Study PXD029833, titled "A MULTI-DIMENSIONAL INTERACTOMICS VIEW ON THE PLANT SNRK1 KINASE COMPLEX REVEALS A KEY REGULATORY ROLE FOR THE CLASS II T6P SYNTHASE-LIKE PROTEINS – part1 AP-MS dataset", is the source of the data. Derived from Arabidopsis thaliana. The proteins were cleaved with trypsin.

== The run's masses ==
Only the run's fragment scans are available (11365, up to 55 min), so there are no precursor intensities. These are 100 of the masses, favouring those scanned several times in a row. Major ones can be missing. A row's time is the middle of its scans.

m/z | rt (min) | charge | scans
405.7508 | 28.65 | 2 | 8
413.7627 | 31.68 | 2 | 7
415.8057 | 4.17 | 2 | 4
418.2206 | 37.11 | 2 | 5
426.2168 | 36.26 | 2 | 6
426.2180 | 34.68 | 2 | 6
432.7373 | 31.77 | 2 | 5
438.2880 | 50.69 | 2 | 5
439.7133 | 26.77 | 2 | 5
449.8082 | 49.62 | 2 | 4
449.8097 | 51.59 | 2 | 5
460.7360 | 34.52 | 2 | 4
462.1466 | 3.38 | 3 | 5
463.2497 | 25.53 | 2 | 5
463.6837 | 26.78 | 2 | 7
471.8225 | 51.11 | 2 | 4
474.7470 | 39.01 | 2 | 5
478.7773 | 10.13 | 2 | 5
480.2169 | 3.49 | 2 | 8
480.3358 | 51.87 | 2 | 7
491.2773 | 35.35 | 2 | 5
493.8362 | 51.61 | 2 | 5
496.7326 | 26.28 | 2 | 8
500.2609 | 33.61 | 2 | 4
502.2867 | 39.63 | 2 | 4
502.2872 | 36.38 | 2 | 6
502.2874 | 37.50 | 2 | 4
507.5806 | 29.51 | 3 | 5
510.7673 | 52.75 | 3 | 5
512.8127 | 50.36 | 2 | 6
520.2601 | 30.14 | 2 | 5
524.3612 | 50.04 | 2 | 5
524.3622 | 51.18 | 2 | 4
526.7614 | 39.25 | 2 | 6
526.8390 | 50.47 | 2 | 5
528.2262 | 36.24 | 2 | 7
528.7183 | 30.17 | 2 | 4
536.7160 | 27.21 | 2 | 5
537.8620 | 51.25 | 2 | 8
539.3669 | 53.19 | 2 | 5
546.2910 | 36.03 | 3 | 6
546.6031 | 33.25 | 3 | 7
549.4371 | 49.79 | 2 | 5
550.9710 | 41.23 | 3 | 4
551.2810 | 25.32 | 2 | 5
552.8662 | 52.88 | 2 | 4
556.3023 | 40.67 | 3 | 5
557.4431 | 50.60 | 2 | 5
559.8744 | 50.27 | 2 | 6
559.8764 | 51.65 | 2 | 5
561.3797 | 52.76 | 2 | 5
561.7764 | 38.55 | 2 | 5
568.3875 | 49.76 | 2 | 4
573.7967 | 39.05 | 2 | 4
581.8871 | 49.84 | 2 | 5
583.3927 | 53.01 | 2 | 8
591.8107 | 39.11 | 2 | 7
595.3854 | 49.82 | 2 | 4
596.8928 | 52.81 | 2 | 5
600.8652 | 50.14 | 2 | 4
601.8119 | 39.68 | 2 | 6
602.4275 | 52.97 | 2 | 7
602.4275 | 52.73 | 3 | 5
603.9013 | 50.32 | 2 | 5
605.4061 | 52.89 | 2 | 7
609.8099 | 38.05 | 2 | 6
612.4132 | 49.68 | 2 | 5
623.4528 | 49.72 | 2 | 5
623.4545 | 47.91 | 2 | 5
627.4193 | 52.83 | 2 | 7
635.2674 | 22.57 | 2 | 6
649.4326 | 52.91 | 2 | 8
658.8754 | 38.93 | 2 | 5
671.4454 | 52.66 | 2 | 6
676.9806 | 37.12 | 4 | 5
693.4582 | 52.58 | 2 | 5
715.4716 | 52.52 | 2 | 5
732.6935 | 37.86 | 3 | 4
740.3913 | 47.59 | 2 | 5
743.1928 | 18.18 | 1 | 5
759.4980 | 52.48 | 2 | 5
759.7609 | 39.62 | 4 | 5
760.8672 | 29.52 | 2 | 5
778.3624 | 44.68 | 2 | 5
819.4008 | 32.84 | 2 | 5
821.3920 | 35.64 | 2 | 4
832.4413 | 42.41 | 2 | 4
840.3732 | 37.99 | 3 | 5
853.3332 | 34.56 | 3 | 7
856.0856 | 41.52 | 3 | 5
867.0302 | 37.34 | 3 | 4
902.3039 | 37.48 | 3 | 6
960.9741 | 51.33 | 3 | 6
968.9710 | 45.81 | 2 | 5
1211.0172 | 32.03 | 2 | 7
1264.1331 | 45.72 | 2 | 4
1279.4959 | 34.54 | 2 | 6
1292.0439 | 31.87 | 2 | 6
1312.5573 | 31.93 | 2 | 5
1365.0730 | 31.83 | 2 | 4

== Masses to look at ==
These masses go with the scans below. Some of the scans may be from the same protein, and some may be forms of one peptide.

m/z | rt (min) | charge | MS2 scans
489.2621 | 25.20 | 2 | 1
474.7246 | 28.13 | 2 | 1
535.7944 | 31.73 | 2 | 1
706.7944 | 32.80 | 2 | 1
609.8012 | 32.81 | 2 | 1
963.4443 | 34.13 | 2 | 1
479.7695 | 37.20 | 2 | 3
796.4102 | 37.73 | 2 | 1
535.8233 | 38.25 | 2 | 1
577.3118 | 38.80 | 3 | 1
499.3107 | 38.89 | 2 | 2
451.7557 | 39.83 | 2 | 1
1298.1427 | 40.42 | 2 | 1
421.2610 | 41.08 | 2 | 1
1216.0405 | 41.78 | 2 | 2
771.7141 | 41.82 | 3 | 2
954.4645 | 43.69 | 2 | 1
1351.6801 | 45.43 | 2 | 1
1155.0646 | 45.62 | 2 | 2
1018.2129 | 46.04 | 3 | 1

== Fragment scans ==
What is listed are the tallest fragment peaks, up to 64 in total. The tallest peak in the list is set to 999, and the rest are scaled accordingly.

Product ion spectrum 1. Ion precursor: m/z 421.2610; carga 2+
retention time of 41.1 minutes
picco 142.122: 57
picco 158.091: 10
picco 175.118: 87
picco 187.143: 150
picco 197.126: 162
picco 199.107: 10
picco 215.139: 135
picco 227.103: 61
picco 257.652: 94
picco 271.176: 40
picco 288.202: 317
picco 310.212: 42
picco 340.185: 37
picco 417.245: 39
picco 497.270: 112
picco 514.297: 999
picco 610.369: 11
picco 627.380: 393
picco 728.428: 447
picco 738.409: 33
Assigned peaks:
- y1-NH3, 158.091
- y1, 175.118
- a2, 187.143
- b2-H2O, 197.126
- int PE-CO, 199.107
- b2, 215.139
- int PE, 227.103
- y4(2+), 257.652
- y2-NH3, 271.176
- y2, 288.202
- b3-H2O, 310.212
- int IPE, 340.185
- y3, 417.245
- y4-NH3, 497.270
- y4, 514.297
- y5, 627.380
- y6, 728.428
First choice: ITIPEIR, probability 99%
Source protein: SNF1-related protein kinase catalytic subunit alpha KIN11 (KIN11, P92958)

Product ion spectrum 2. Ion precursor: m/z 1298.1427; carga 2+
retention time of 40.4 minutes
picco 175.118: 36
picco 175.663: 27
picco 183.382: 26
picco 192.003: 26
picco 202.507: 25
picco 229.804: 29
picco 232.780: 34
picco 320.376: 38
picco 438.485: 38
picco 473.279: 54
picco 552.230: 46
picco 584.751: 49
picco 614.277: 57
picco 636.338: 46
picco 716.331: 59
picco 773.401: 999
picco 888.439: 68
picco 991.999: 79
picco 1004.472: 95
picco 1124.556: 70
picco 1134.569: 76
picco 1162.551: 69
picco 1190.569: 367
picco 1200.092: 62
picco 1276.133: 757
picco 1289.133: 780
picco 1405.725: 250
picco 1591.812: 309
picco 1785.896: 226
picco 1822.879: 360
Assigned peaks:
- y1, 175.118
- y5, 473.279
- b7, 614.277
- y6, 636.338
- y7, 773.401
- y8, 888.439
- b11, 1004.472
- y10, 1124.556
- y22(2+), 1134.569
- b12, 1190.569
- precursor-H2O(2+), 1289.133
- y13, 1405.725
- y14, 1591.812
- y16, 1785.896
- b18, 1822.879
First choice: TPEAGASPVGHWIPAHVDHYGLGAR, probability 90%
Source protein: SNF1-related protein kinase catalytic subunit alpha KIN11 (KIN11, P92958)

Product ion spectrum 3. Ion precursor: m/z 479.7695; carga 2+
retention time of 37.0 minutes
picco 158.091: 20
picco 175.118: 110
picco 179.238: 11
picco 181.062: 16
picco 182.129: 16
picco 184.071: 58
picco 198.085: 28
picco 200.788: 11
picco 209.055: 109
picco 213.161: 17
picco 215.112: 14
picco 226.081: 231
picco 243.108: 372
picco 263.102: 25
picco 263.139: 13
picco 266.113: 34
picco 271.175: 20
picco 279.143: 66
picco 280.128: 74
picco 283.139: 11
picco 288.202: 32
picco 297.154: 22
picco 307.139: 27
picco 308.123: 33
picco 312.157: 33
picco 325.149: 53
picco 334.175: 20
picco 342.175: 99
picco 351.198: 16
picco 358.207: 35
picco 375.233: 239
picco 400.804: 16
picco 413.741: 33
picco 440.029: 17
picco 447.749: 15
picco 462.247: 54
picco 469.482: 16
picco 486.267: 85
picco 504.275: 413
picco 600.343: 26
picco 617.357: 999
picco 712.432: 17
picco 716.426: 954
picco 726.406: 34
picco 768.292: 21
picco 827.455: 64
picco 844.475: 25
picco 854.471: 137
Assigned peaks:
- y1-NH3, 158.091
- y1, 175.118
- a2, 215.112
- b2-NH3, 226.081
- b2, 243.108
- y2-NH3, 271.175
- y2, 288.202
- b3-NH3, 325.149
- b3, 342.175
- y3-NH3, 358.207
- y3, 375.233
- y7-H2O(2+), 413.741
- y4-H2O, 486.267
- y4, 504.275
- y5, 617.357
- y6, 716.426
- y7-NH3, 827.455
- y7, 844.475
First choice: NQVLESLR, probability 99%
Source protein: SNF1-related protein kinase catalytic subunit alpha KIN11 (KIN11, P92958)

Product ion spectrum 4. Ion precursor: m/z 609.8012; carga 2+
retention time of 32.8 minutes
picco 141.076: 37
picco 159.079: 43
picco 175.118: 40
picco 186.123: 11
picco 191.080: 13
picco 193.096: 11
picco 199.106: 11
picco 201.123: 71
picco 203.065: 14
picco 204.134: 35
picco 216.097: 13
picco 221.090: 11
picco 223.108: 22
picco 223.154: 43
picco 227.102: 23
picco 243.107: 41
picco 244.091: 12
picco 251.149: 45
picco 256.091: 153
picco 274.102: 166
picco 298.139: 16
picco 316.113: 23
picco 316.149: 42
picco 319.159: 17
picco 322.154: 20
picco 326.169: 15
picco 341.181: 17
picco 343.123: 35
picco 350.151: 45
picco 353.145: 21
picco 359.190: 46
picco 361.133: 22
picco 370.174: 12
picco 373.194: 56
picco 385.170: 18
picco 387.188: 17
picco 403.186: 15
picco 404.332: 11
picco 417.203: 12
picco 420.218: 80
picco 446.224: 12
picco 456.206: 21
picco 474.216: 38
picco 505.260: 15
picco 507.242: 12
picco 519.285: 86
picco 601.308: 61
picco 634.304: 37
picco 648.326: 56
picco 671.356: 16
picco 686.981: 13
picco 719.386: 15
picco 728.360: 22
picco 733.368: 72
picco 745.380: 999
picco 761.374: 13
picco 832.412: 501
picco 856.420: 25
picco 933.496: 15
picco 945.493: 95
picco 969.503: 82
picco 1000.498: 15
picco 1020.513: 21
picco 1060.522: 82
Assigned peaks:
- y1, 175.118
- int PE-CO, 199.106
- int LS, 201.123
- int SD, 203.065
- int PE, 227.102
- b3-H2O, 256.091
- b3, 274.102
- int SDL-H2O, 298.139
- int SDL, 316.149
- int PEV, 326.169
- a4, 359.190
- y7(2+), 373.194
- b4, 387.188
- y4, 420.218
- a5, 446.224
- b5-H2O, 456.206
- b5, 474.216
- y5, 519.285
- y6, 648.326
- y7-NH3, 728.360
- y7, 745.380
- y8, 832.412
- y9, 945.493
- y10, 1060.522
First choice: ASDLSPEVSSAR, probability 99%
Source protein: Eukaryotic translation initiation factor 4G (EIF4G, Q76E23)

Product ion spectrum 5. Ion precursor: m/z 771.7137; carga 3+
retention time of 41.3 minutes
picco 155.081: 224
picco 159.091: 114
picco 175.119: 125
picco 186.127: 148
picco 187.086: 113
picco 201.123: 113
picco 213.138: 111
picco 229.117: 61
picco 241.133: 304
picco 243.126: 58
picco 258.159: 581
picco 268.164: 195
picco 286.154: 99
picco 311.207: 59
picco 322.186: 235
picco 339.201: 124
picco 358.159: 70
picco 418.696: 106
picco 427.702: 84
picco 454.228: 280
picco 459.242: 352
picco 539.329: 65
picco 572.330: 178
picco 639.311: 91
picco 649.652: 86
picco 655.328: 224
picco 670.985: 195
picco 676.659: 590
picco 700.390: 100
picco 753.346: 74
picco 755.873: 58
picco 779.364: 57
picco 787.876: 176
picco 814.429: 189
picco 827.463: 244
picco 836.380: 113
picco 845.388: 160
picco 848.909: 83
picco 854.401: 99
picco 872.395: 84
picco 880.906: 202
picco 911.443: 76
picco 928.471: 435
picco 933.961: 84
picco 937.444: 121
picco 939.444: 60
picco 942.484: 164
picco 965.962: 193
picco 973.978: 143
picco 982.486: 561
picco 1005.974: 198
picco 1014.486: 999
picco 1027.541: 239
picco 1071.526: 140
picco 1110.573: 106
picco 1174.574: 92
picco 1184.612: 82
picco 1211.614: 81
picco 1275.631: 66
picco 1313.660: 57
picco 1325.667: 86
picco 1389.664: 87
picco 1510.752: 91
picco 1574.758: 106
Assigned peaks:
- int PG, 155.081
- imm. W, 159.091
- y1, 175.119
- a2, 258.159
- int PGL, 268.164
- b2, 286.154
- y2, 322.186
- int PGLA, 339.201
- int PGLAD, 454.228
- y3, 459.242
- y4, 572.330
- y18(3+), 676.659
- y5, 700.390
- y13-CH4SO(2+), 755.873
- y13-NH3(2+), 779.364
- y13(2+), 787.876
- y6, 814.429
- y14-H2O(2+), 836.380
- y14(2+), 845.388
- y15-CH4SO(2+), 848.909
- y15-NH3(2+), 872.395
- y15(2+), 880.906
- y7-NH3, 911.443
- y7, 928.471
- y17-CH4SO(2+), 933.961
- y16(2+), 937.444
- y17(2+), 965.962
- y18-CH4SO(2+), 982.486
- y18-NH3(2+), 1005.974
- y18(2+), 1014.486
- y8, 1027.541
- y9-CH4SO, 1110.573
- y9, 1174.574
- y10, 1275.631
- y11-CH4SO, 1325.667
- y11, 1389.664
- y13-CH4SO, 1510.752
First choice: WVPGLADGQNTM[+15.9949]VNNQLHFR, probability 99%
Source protein: SNF1-related protein kinase catalytic subunit alpha KIN11 (KIN11, P92958)

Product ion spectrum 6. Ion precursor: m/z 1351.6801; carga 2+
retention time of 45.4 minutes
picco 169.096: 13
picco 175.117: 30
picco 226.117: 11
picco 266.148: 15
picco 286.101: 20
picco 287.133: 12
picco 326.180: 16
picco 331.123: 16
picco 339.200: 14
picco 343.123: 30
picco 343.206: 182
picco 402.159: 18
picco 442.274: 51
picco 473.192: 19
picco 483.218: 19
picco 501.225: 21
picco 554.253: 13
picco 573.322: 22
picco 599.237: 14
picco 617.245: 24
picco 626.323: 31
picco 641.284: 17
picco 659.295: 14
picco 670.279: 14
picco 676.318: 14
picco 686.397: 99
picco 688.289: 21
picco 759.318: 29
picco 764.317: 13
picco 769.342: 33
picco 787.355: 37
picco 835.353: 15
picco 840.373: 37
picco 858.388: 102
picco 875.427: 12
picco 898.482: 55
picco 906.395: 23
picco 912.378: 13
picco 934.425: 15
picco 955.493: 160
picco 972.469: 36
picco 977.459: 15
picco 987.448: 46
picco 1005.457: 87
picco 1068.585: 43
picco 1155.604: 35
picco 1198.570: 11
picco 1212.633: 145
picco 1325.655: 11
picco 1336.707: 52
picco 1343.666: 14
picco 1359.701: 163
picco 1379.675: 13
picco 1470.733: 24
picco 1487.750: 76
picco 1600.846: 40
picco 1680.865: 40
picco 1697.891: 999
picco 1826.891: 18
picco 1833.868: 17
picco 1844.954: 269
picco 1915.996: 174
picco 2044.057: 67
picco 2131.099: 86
Assigned peaks:
- int PA, 169.096
- y1, 175.117
- int ASQ, 287.133
- y3-NH3, 326.180
- int ASGD, 331.123
- int PLQ, 339.200
- y3, 343.206
- int DASQ, 402.159
- y4, 442.274
- b6-H2O, 483.218
- b6, 501.225
- b7-H2O, 554.253
- y5, 573.322
- b8-H2O, 641.284
- b8, 659.295
- y6, 686.397
- b9-H2O, 769.342
- b9, 787.355
- b10-H2O, 840.373
- b10, 858.388
- y8, 898.482
- y9, 955.493
- a11, 977.459
- b11-H2O, 987.448
- b11, 1005.457
- y10, 1068.585
- y11, 1155.604
- b13-NH3, 1198.570
- y12, 1212.633
- b14-H2O, 1325.655
- b14, 1343.666
- y13, 1359.701
- y14-NH3, 1470.733
- y14, 1487.750
- y15, 1600.846
- y16-NH3, 1680.865
- y16, 1697.891
- y17, 1844.954
- y18, 1915.996
- y19, 2044.057
- y20, 2131.099
First choice: VAASGDASQAFPLQFGSLGPDLMVPAR, probability 99%
Source protein: Eukaryotic translation initiation factor 4G (EIF4G, Q76E23)

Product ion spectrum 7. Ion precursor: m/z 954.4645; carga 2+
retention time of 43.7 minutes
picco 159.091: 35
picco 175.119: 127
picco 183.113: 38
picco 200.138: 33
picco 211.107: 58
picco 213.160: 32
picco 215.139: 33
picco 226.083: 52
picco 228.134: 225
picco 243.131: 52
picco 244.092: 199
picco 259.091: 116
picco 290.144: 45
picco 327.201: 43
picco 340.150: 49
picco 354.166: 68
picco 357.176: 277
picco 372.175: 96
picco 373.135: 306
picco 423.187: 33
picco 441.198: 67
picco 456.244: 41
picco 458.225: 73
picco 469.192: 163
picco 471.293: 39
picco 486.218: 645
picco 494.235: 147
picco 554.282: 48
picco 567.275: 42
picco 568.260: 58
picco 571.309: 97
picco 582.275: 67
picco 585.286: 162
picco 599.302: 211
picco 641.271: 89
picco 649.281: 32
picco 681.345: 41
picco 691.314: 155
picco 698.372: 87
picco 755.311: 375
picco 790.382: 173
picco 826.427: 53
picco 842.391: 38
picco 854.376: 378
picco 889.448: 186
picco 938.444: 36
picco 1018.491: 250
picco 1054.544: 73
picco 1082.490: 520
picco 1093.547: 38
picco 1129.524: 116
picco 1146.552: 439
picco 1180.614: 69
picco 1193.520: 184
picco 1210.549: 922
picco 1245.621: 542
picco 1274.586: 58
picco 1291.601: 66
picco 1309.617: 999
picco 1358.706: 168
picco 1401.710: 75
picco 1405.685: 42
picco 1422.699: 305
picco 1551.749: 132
Assigned peaks:
- y1, 175.119
- a2, 200.138
- b2-NH3, 211.107
- int IV, 213.160
- int EI-CO, 215.139
- int NE-H2O, 226.083
- b2, 228.134
- int EI, 243.131
- int NE, 244.092
- int EE, 259.091
- y2, 290.144
- b3-NH3, 340.150
- int EEI-H2O, 354.166
- b3, 357.176
- int EEI, 372.175
- int NEE, 373.135
- int VQEV, 456.244
- a4, 458.225
- b4-NH3, 469.192
- b4, 486.218
- y4, 494.235
- a5, 571.309
- b5-NH3, 582.275
- b5, 599.302
- y5, 641.271
- b6-NH3, 681.345
- y6-CH4SO, 691.314
- b6, 698.372
- y6, 755.311
- y7-CH4SO, 790.382
- b7, 826.427
- y7, 854.376
- y8-CH4SO, 889.448
- b8-NH3, 938.444
- y9-CH4SO, 1018.491
- b9, 1054.544
- y9, 1082.490
- y10-CH4SO, 1146.552
- y10-NH3, 1193.520
- y10, 1210.549
- y11-CH4SO, 1245.621
- y11-H2O, 1291.601
- y11, 1309.617
- y12-CH4SO, 1358.706
- y12-NH3, 1405.685
- y12, 1422.699
- y13, 1551.749
First choice: INEEIVQEVVNM[+15.9949]GFDR, probability 99%
Source protein: SNF1-related protein kinase catalytic subunit alpha KIN11 (KIN11, P92958)

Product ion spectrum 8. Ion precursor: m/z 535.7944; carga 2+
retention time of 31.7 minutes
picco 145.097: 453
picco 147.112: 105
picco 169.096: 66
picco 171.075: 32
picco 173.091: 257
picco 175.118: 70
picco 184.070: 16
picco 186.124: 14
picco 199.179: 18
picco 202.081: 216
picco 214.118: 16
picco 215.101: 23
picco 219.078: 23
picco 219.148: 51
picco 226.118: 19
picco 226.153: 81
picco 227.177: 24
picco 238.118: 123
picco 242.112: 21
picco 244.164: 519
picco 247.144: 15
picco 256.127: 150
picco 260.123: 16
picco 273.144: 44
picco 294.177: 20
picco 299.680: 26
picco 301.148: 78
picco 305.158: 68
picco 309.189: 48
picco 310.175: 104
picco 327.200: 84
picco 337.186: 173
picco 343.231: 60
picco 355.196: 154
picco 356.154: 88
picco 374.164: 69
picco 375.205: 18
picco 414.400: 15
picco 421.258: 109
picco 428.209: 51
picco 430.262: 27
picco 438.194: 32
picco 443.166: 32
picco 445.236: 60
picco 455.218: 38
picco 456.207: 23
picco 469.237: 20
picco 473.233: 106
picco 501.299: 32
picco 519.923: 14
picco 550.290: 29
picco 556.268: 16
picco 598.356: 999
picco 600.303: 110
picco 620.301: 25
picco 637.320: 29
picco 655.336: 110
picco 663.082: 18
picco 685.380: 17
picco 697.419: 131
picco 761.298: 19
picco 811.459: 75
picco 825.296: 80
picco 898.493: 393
Assigned peaks:
- a2, 145.097
- y1, 147.112
- int PA, 169.096
- b2, 173.091
- int SN-H2O, 184.070
- int NV-CO, 186.124
- int SN, 202.081
- int NV, 214.118
- y2-H2O, 226.153
- int PAS-H2O, 238.118
- b3-H2O, 242.112
- y2, 244.164
- int PAS, 256.127
- b3, 260.123
- y6(2+), 299.680
- int SNV, 301.148
- y3, 343.231
- int VPAS, 355.196
- b4-H2O, 356.154
- b4, 374.164
- y4, 430.262
- a5, 445.236
- b5-H2O, 455.218
- b5-NH3, 456.207
- b5, 473.233
- y5, 501.299
- y6, 598.356
- y7, 697.419
- y8, 811.459
- y9, 898.493
First choice: TASNVPASVPK, probability 99%
Source protein: Eukaryotic translation initiation factor 4G (EIF4G, Q76E23)

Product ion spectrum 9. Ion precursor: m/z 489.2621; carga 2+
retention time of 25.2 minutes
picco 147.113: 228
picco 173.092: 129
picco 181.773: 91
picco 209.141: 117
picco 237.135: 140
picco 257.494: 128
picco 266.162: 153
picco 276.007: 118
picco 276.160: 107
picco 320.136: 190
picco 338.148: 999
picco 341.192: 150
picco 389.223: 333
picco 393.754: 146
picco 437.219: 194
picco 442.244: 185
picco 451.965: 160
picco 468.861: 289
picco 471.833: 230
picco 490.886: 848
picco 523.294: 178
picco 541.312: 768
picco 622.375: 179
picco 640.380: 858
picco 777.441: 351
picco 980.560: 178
Assigned peaks:
- y1, 147.113
- a2, 173.092
- int HV-CO, 209.141
- int HV, 237.135
- y2-H2O, 266.162
- b3-H2O, 320.136
- b3, 338.148
- y3, 341.192
- y7(2+), 389.223
- b4, 437.219
- y4, 442.244
- y5, 541.312
- y6-H2O, 622.375
- y6, 640.380
- y7, 777.441
First choice: AEHVVTGHK, probability 99%
Source protein: SNF1-related protein kinase catalytic subunit alpha KIN11 (KIN11, P92958)

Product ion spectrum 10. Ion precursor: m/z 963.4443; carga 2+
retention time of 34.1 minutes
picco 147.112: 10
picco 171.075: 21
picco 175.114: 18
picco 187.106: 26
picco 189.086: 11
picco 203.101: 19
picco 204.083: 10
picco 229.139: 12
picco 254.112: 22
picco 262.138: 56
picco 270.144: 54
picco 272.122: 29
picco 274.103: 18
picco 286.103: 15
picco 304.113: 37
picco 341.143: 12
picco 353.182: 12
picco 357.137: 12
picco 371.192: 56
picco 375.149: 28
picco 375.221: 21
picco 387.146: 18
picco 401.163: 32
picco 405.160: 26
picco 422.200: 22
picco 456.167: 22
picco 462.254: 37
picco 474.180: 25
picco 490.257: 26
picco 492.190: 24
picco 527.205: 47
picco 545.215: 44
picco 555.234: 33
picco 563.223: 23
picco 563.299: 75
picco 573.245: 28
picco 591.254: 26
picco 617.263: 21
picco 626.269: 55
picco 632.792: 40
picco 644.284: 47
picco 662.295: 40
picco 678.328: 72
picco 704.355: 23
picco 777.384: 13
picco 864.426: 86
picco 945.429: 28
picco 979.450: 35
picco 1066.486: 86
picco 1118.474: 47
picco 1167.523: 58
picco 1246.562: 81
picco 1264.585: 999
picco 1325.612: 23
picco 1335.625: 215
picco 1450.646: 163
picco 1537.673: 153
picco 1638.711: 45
Assigned peaks:
- y1, 147.112
- int ST-H2O, 171.075
- b2, 187.106
- int ST, 189.086
- int TT, 203.101
- y2, 262.138
- b3-H2O, 270.144
- int SDA, 274.103
- int TSD-H2O, 286.103
- int TSD, 304.113
- b4-H2O, 371.192
- int TSDA, 375.149
- y3, 375.221
- int PTSD, 401.163
- int TTSD, 405.160
- y4, 462.254
- y5, 563.299
- b6-H2O, 573.245
- b6, 591.254
- y12(2+), 632.792
- b7-H2O, 644.284
- b7, 662.295
- y6, 678.328
- y7, 777.384
- y8, 864.426
- y9, 979.450
- y10, 1066.486
- y11, 1167.523
- y12-H2O, 1246.562
- y12, 1264.585
- y13, 1335.625
- y14, 1450.646
- y15, 1537.673
- y16, 1638.711
First choice: VSTTSDAPTSDSVDTSIDK, probability 99%
Source protein: Eukaryotic translation initiation factor 4G (EIF4G, Q76E23)

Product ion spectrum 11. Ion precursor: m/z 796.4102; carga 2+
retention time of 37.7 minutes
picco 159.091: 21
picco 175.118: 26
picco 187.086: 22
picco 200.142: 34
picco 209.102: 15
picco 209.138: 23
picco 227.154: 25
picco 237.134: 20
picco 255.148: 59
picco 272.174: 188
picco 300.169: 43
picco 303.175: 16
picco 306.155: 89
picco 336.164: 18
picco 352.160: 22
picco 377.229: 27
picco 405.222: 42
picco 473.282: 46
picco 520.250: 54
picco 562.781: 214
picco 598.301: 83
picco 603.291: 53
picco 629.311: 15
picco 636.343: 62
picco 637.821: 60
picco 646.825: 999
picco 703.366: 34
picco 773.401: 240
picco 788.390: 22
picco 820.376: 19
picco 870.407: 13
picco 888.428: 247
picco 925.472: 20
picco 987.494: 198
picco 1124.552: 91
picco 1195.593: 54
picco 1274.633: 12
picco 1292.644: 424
Against scan 2, the neutral mass is about 1003.46 Da lighter. Recurring here: that scan's y1, y5, y6, y7, y8 and y10.
Assigned peaks:
- imm. W, 159.091
- y1, 175.118
- int AH, 209.102
- int HV-CO, 209.138
- int HV, 237.134
- a2, 272.174
- b2, 300.169
- y3, 303.175
- int PAH, 306.155
- int HVD, 352.160
- int PAHV, 405.222
- y5, 473.282
- int PAHVD, 520.250
- y10(2+), 562.781
- y11(2+), 598.301
- y6, 636.343
- y12-H2O(2+), 637.821
- y12(2+), 646.825
- y13(2+), 703.366
- y7, 773.401
- y8, 888.428
- y9, 987.494
- y10, 1124.552
- y11, 1195.593
- y12-H2O, 1274.633
- y12, 1292.644
First choice: WIPAHVDHYGLGAR, probability 99%
Source protein: SNF1-related protein kinase catalytic subunit alpha KIN11 (KIN11, P92958)

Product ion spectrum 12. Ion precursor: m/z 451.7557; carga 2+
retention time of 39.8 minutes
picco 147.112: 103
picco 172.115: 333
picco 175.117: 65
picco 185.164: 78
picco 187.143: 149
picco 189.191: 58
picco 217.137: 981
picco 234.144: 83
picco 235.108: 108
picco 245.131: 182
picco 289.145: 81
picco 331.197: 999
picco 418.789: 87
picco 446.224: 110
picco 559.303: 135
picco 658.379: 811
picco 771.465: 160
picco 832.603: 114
Assigned peaks:
- y1, 147.112
- a2, 217.137
- y2, 234.144
- b2, 245.131
- y3, 331.197
- y4, 446.224
- y5, 559.303
- y6, 658.379
- y7, 771.465
First choice: MLVLDPSK, probability 99%
Source protein: Mitogen-activated protein kinase 2 (MPK2, Q39022)

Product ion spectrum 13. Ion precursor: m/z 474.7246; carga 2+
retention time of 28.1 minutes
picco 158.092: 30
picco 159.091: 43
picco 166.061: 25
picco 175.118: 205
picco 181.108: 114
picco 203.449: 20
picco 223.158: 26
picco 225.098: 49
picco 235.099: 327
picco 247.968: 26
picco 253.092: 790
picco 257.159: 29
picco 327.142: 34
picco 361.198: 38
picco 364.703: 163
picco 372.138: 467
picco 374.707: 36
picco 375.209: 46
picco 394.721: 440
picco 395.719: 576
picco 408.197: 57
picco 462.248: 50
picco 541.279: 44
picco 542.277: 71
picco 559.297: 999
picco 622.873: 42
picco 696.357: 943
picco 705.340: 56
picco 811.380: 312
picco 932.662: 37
Assigned peaks:
- y1-NH3, 158.092
- imm. W, 159.091
- y1, 175.118
- a2, 225.098
- b4-H2O(2+), 235.099
- b2, 253.092
- y2, 361.198
- b3-H2O, 372.138
- y3, 462.248
- y4-NH3, 542.277
- y4, 559.297
- y5, 696.357
- y6, 811.380
First choice: HDHPTWR, probability 99%
Source protein: RNA-binding protein-like protein (At4g28990, F4JM55)

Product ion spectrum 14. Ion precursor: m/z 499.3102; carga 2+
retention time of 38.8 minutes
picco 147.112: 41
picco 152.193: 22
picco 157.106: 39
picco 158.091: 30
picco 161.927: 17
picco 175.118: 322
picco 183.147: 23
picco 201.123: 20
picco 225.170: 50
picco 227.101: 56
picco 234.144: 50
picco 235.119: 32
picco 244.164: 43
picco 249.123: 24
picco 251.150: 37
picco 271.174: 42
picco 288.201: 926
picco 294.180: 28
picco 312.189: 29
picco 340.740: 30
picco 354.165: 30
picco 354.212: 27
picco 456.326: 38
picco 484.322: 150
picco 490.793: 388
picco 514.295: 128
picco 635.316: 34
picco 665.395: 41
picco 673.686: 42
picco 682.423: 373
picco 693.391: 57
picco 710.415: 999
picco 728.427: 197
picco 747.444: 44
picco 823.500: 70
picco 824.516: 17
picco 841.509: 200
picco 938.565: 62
Relative to scan 1, this peptide measures about 156.10 Da heavier. The peaks in common include scan 1's y1, y2, y4 and y6.
Assigned peaks:
- y1-H2O, 157.106
- y1-NH3, 158.091
- y1, 175.118
- int PE, 227.101
- y2-NH3, 271.174
- y2, 288.201
- int TIP-H2O, 294.180
- int TIP, 312.189
- b3-NH3, 354.212
- a4, 456.326
- b4, 484.322
- precursor-NH3(2+), 490.793
- y4, 514.295
- a6, 682.423
- b6-NH3, 693.391
- b6, 710.415
- y6, 728.427
- b7, 823.500
- y7, 841.509
First choice: RITIPEIR, probability 99%
Source protein: SNF1-related protein kinase catalytic subunit alpha KIN11 (KIN11, P92958)

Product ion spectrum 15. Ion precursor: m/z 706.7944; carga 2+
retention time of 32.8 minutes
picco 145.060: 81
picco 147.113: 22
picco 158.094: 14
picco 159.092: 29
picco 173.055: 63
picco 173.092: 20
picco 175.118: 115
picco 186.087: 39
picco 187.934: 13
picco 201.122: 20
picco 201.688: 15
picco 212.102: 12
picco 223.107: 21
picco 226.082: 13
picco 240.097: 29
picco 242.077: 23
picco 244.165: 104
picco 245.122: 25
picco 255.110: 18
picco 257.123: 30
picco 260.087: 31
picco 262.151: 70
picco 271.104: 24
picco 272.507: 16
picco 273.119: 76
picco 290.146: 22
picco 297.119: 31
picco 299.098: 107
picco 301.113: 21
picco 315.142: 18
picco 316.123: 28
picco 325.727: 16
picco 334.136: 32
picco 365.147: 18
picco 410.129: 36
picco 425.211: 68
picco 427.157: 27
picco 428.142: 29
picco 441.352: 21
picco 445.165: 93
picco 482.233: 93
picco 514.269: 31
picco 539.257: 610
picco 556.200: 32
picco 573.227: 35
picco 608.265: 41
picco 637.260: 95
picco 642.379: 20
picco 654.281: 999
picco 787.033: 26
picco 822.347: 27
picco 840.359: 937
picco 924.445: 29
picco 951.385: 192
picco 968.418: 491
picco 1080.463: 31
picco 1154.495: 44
Assigned peaks:
- a2, 145.060
- y1-NH3, 158.094
- imm. W, 159.092
- b2, 173.055
- y1, 175.118
- int GQ, 186.087
- b3-H2O, 242.077
- y2-NH3, 245.122
- int SGQ-H2O, 255.110
- int QQ, 257.123
- b3, 260.087
- y2, 262.151
- int SGQ, 273.119
- b4-H2O, 299.098
- int QW, 315.142
- int GGYS, 365.147
- y3, 425.211
- b5-H2O, 427.157
- b5-NH3, 428.142
- b5, 445.165
- y4, 482.233
- y5, 539.257
- b6-NH3, 556.200
- b6, 573.227
- y6-NH3, 637.260
- y6, 654.281
- y7-H2O, 822.347
- y7, 840.359
- y8-NH3, 951.385
- y8, 968.418
First choice: GDSGQQWN[+0.9840]GGYSR, probability 99%
Source protein: Polyadenylate-binding protein RBP47B (RBP47B, Q0WW84)

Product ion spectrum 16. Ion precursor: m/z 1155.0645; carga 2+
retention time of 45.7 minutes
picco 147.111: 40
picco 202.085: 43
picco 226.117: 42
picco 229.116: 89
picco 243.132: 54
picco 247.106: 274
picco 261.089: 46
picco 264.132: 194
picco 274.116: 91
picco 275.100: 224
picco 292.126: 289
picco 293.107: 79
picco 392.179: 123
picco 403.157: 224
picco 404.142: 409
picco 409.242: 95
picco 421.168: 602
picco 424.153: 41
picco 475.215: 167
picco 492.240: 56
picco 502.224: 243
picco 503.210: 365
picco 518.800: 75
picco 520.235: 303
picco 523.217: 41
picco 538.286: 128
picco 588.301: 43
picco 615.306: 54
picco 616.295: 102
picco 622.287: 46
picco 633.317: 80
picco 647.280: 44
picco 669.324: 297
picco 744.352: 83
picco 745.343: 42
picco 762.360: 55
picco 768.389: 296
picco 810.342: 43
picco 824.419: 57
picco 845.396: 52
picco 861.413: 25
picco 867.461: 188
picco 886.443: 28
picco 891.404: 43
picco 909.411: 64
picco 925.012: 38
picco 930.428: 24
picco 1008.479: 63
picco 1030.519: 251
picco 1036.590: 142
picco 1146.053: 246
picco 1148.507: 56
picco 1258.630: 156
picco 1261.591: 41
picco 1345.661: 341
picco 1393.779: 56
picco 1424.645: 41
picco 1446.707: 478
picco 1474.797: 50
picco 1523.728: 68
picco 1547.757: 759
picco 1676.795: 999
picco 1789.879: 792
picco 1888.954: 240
Assigned peaks:
- y1, 147.111
- int EV, 229.116
- int IE, 243.132
- int ME, 261.089
- a2, 264.132
- b2-H2O, 274.116
- b2-NH3, 275.100
- b2, 292.126
- int YEV, 392.179
- b3-H2O, 403.157
- b3-NH3, 404.142
- y3, 409.242
- b3, 421.168
- int MEY, 424.153
- a4, 492.240
- b4-H2O, 502.224
- b4-NH3, 503.210
- b4, 520.235
- int VMEY, 523.217
- y4, 538.286
- b5-H2O, 615.306
- b5-NH3, 616.295
- b5, 633.317
- y5, 669.324
- b6-H2O, 744.352
- b6-NH3, 745.343
- b6, 762.360
- y6, 768.389
- b7-H2O, 845.396
- y7, 867.461
- y15-H2O(2+), 886.443
- y8, 1030.519
- precursor-H2O(2+), 1146.053
- b10-H2O, 1148.507
- y10, 1258.630
- b11-H2O, 1261.591
- y11, 1345.661
- b12-H2O, 1424.645
- y12, 1446.707
- b13-H2O, 1523.728
- y13, 1547.757
- y14, 1676.795
- y15, 1789.879
- y16, 1888.954
First choice: QYEVIETTSDIYVVMEYVK, probability 99%
Source protein: SNF1-related protein kinase catalytic subunit alpha KIN11 (KIN11, P92958)

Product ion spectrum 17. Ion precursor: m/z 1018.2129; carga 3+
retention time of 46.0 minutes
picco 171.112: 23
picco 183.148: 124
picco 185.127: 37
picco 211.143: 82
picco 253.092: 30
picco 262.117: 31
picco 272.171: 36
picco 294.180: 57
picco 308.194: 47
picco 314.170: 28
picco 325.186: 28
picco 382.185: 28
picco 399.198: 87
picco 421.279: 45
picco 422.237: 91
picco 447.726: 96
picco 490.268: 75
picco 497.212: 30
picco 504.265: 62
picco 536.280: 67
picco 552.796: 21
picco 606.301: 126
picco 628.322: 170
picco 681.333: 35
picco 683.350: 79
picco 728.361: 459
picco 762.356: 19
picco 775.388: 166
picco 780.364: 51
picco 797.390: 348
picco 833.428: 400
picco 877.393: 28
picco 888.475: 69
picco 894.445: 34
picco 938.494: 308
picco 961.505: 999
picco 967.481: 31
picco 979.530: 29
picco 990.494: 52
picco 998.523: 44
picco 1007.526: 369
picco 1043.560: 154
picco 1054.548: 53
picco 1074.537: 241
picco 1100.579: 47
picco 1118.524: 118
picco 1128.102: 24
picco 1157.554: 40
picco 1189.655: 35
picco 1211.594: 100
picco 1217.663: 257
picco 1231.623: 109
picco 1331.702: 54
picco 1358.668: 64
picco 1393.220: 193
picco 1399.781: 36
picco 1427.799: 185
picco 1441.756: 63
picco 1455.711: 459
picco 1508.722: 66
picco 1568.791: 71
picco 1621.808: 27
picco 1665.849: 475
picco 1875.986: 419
Assigned peaks:
- b2, 171.112
- int PI-CO, 183.148
- int AI, 185.127
- int PI, 211.143
- int HD, 253.092
- int NF, 262.117
- y2, 272.171
- int PPV, 294.180
- int PIP, 308.194
- int PVQ, 325.186
- int PFH, 382.185
- int PIPI, 421.279
- int PPVQ, 422.237
- int PFHD, 497.212
- int PPVQN, 536.280
- y10(2+), 606.301
- y5, 628.322
- int PFHDAI, 681.333
- int PPVQNF, 683.350
- y12(2+), 728.361
- y6, 775.388
- y14(2+), 833.428
- y7, 888.475
- y16(2+), 938.494
- y25(3+), 961.505
- y18(2+), 1043.560
- y9, 1074.537
- y19(2+), 1100.579
- y10, 1211.594
- y11, 1358.668
- y24(2+), 1393.220
- y25(2+), 1441.756
- y12, 1455.711
- y13, 1568.791
- y14, 1665.849
- y16, 1875.986
First choice: VAPPVQNFNPIPIPLPFHDAIFPQMPR, probability 99%
Source protein: Gb|AAF19572.1 (Q9FF64)

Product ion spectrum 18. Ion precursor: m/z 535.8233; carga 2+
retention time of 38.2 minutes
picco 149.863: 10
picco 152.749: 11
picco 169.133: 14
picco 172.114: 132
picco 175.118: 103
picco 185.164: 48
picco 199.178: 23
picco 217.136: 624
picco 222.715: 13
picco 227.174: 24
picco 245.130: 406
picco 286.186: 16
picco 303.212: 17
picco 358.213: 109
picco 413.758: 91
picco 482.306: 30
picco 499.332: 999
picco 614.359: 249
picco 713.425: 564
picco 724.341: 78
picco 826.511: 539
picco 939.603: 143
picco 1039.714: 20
Assigned peaks:
- y1, 175.118
- int LI-CO, 199.178
- a2, 217.136
- int LI, 227.174
- b2, 245.130
- y2-NH3, 286.186
- y2, 303.212
- b3, 358.213
- y7(2+), 413.758
- y4-NH3, 482.306
- y4, 499.332
- y5, 614.359
- y6, 713.425
- y7, 826.511
First choice: MLIVDPVKR, probability 99%
Source protein: SNF1-related protein kinase catalytic subunit alpha KIN11 (KIN11, P92958)

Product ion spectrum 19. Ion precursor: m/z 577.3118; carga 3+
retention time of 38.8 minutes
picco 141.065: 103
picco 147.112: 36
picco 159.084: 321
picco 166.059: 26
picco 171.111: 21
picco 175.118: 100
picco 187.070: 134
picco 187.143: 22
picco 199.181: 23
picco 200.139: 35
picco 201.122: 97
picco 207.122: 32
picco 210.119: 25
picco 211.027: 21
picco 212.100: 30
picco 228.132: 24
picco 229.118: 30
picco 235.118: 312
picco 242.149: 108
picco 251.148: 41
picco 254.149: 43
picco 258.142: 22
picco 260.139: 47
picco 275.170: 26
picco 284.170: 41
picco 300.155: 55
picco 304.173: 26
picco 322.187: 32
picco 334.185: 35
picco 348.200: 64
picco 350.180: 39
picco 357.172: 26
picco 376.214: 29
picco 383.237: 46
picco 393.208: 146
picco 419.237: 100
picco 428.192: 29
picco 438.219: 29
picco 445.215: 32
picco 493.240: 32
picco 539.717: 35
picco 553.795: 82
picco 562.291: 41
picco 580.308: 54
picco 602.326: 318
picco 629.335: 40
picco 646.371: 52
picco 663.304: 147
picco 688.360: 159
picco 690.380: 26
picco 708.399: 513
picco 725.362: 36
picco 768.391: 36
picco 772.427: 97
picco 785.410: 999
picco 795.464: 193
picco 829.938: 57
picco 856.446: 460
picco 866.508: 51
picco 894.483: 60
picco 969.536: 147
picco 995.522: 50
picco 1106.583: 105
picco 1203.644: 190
Assigned peaks:
- y1, 147.112
- b2, 187.070
- int QV-CO, 200.139
- int DI-CO, 201.122
- int PH-CO, 207.122
- int QV, 228.132
- int DI, 229.118
- int PH, 235.118
- int IQ, 242.149
- int HI, 251.148
- y2-NH3, 258.142
- y2, 275.170
- b3, 300.155
- int HIA, 322.187
- int VPH, 334.185
- int PHI, 348.200
- int DIQ, 357.172
- y3, 376.214
- y7(2+), 393.208
- int PHIA, 419.237
- y10(2+), 553.795
- y11(2+), 602.326
- y6, 688.360
- y7-NH3, 768.391
- y14(2+), 772.427
- y7, 785.410
- y15(2+), 829.938
- y8, 856.446
- y9, 969.536
- y10, 1106.583
- y11, 1203.644
First choice: ADIQVPHIAPPSQTQK, probability 99%
Source protein: Eukaryotic translation initiation factor 4G (EIF4G, Q76E23)

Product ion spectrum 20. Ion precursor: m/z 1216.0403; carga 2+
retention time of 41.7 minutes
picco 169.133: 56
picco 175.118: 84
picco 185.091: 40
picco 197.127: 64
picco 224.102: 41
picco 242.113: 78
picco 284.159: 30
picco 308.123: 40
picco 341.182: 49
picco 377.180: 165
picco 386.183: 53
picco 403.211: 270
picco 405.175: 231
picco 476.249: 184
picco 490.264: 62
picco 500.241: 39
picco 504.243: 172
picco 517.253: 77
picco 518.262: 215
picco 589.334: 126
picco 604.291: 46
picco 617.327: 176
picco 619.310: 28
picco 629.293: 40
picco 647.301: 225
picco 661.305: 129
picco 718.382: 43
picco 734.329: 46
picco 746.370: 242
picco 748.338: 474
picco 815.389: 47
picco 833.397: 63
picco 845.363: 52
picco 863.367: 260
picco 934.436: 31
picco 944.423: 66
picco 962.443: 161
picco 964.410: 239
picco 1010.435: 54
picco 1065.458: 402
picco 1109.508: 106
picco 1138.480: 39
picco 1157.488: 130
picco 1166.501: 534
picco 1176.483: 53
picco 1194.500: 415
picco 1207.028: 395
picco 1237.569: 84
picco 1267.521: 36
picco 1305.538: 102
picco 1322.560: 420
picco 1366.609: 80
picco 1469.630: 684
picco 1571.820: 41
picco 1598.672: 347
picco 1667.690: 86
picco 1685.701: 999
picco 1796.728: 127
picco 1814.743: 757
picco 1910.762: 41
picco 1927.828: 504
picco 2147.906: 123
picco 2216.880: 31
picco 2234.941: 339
Assigned peaks:
- a2, 169.133
- y1, 175.118
- int PS, 185.091
- b2, 197.127
- int PSG-H2O, 224.102
- int PSG, 242.113
- b3, 284.159
- int SGY, 308.123
- b4, 341.182
- y3-NH3, 386.183
- y3, 403.211
- int EFQ, 405.175
- a5, 476.249
- b5, 504.243
- y4, 517.253
- int PSGYL, 518.262
- a6, 589.334
- y5, 604.291
- b6, 617.327
- int PSGYLE, 647.301
- y6, 661.305
- b7, 746.370
- y7, 748.338
- b8-H2O, 815.389
- b8, 833.397
- y8, 863.367
- b9, 962.443
- y9, 964.410
- y10, 1065.458
- b10, 1109.508
- y21-H2O(2+), 1157.488
- y21(2+), 1166.501
- y11-H2O, 1176.483
- y11, 1194.500
- precursor-H2O(2+), 1207.028
- b11, 1237.569
- y12-NH3, 1305.538
- y12, 1322.560
- b12, 1366.609
- y13, 1469.630
- y14, 1598.672
- y15-H2O, 1667.690
- y15, 1685.701
- y16-H2O, 1796.728
- y16, 1814.743
- y17, 1927.828
- y19, 2147.906
- y20, 2234.941
First choice: VPSGYLESEFQETTDSGSNPMR, probability 99%
Source protein: SNF1-related protein kinase catalytic subunit alpha KIN11 (KIN11, P92958)

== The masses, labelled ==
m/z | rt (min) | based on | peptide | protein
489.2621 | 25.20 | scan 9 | AEHVVTGHK | KIN11
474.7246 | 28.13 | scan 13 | HDHPTWR | RNA-binding protein-like protein (F4JM55)
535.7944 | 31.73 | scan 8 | TASNVPASVPK | EIF4G
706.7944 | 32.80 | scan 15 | GDSGQQWN[+0.9840]GGYSR | RBP47B
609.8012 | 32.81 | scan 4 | ASDLSPEVSSAR | EIF4G
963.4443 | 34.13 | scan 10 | VSTTSDAPTSDSVDTSIDK | EIF4G
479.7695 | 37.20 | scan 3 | NQVLESLR | KIN11
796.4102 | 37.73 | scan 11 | WIPAHVDHYGLGAR | KIN11
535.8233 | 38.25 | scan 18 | MLIVDPVKR | KIN11
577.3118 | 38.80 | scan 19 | ADIQVPHIAPPSQTQK | EIF4G
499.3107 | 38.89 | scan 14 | RITIPEIR | KIN11
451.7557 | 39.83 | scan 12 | MLVLDPSK | MPK2
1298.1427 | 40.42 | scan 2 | TPEAGASPVGHWIPAHVDHYGLGAR | KIN11
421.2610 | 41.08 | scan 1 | ITIPEIR | KIN11
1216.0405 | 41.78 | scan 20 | VPSGYLESEFQETTDSGSNPMR | KIN11
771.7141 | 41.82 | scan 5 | WVPGLADGQNTM[+15.9949]VNNQLHFR | KIN11
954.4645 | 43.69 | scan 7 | INEEIVQEVVNM[+15.9949]GFDR | KIN11
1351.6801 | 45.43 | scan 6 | VAASGDASQAFPLQFGSLGPDLMVPAR | EIF4G
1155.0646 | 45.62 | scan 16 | QYEVIETTSDIYVVMEYVK | KIN11
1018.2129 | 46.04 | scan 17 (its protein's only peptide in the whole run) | VAPPVQNFNPIPIPLPFHDAIFPQMPR | Gb|AAF19572.1 (Q9FF64) (rests on one peptide)

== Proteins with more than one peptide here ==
- Scans 1, 2, 3, 5, 7, 9, 11, 14, 16, 18 and 20: 11 peptides of SNF1-related protein kinase catalytic subunit alpha KIN11 (KIN11, P92958). These scans cover residues 37-45, 83-101, 252-267, 294-317, 338-384 and 433-452 of its 512 residues.
- Scans 4, 6, 8, 10 and 19: 5 peptides of Eukaryotic translation initiation factor 4G (EIF4G, Q76E23). These scans cover residues 151-177, 200-210, 235-250, 678-696 and 1506-1517 of its 1727 residues.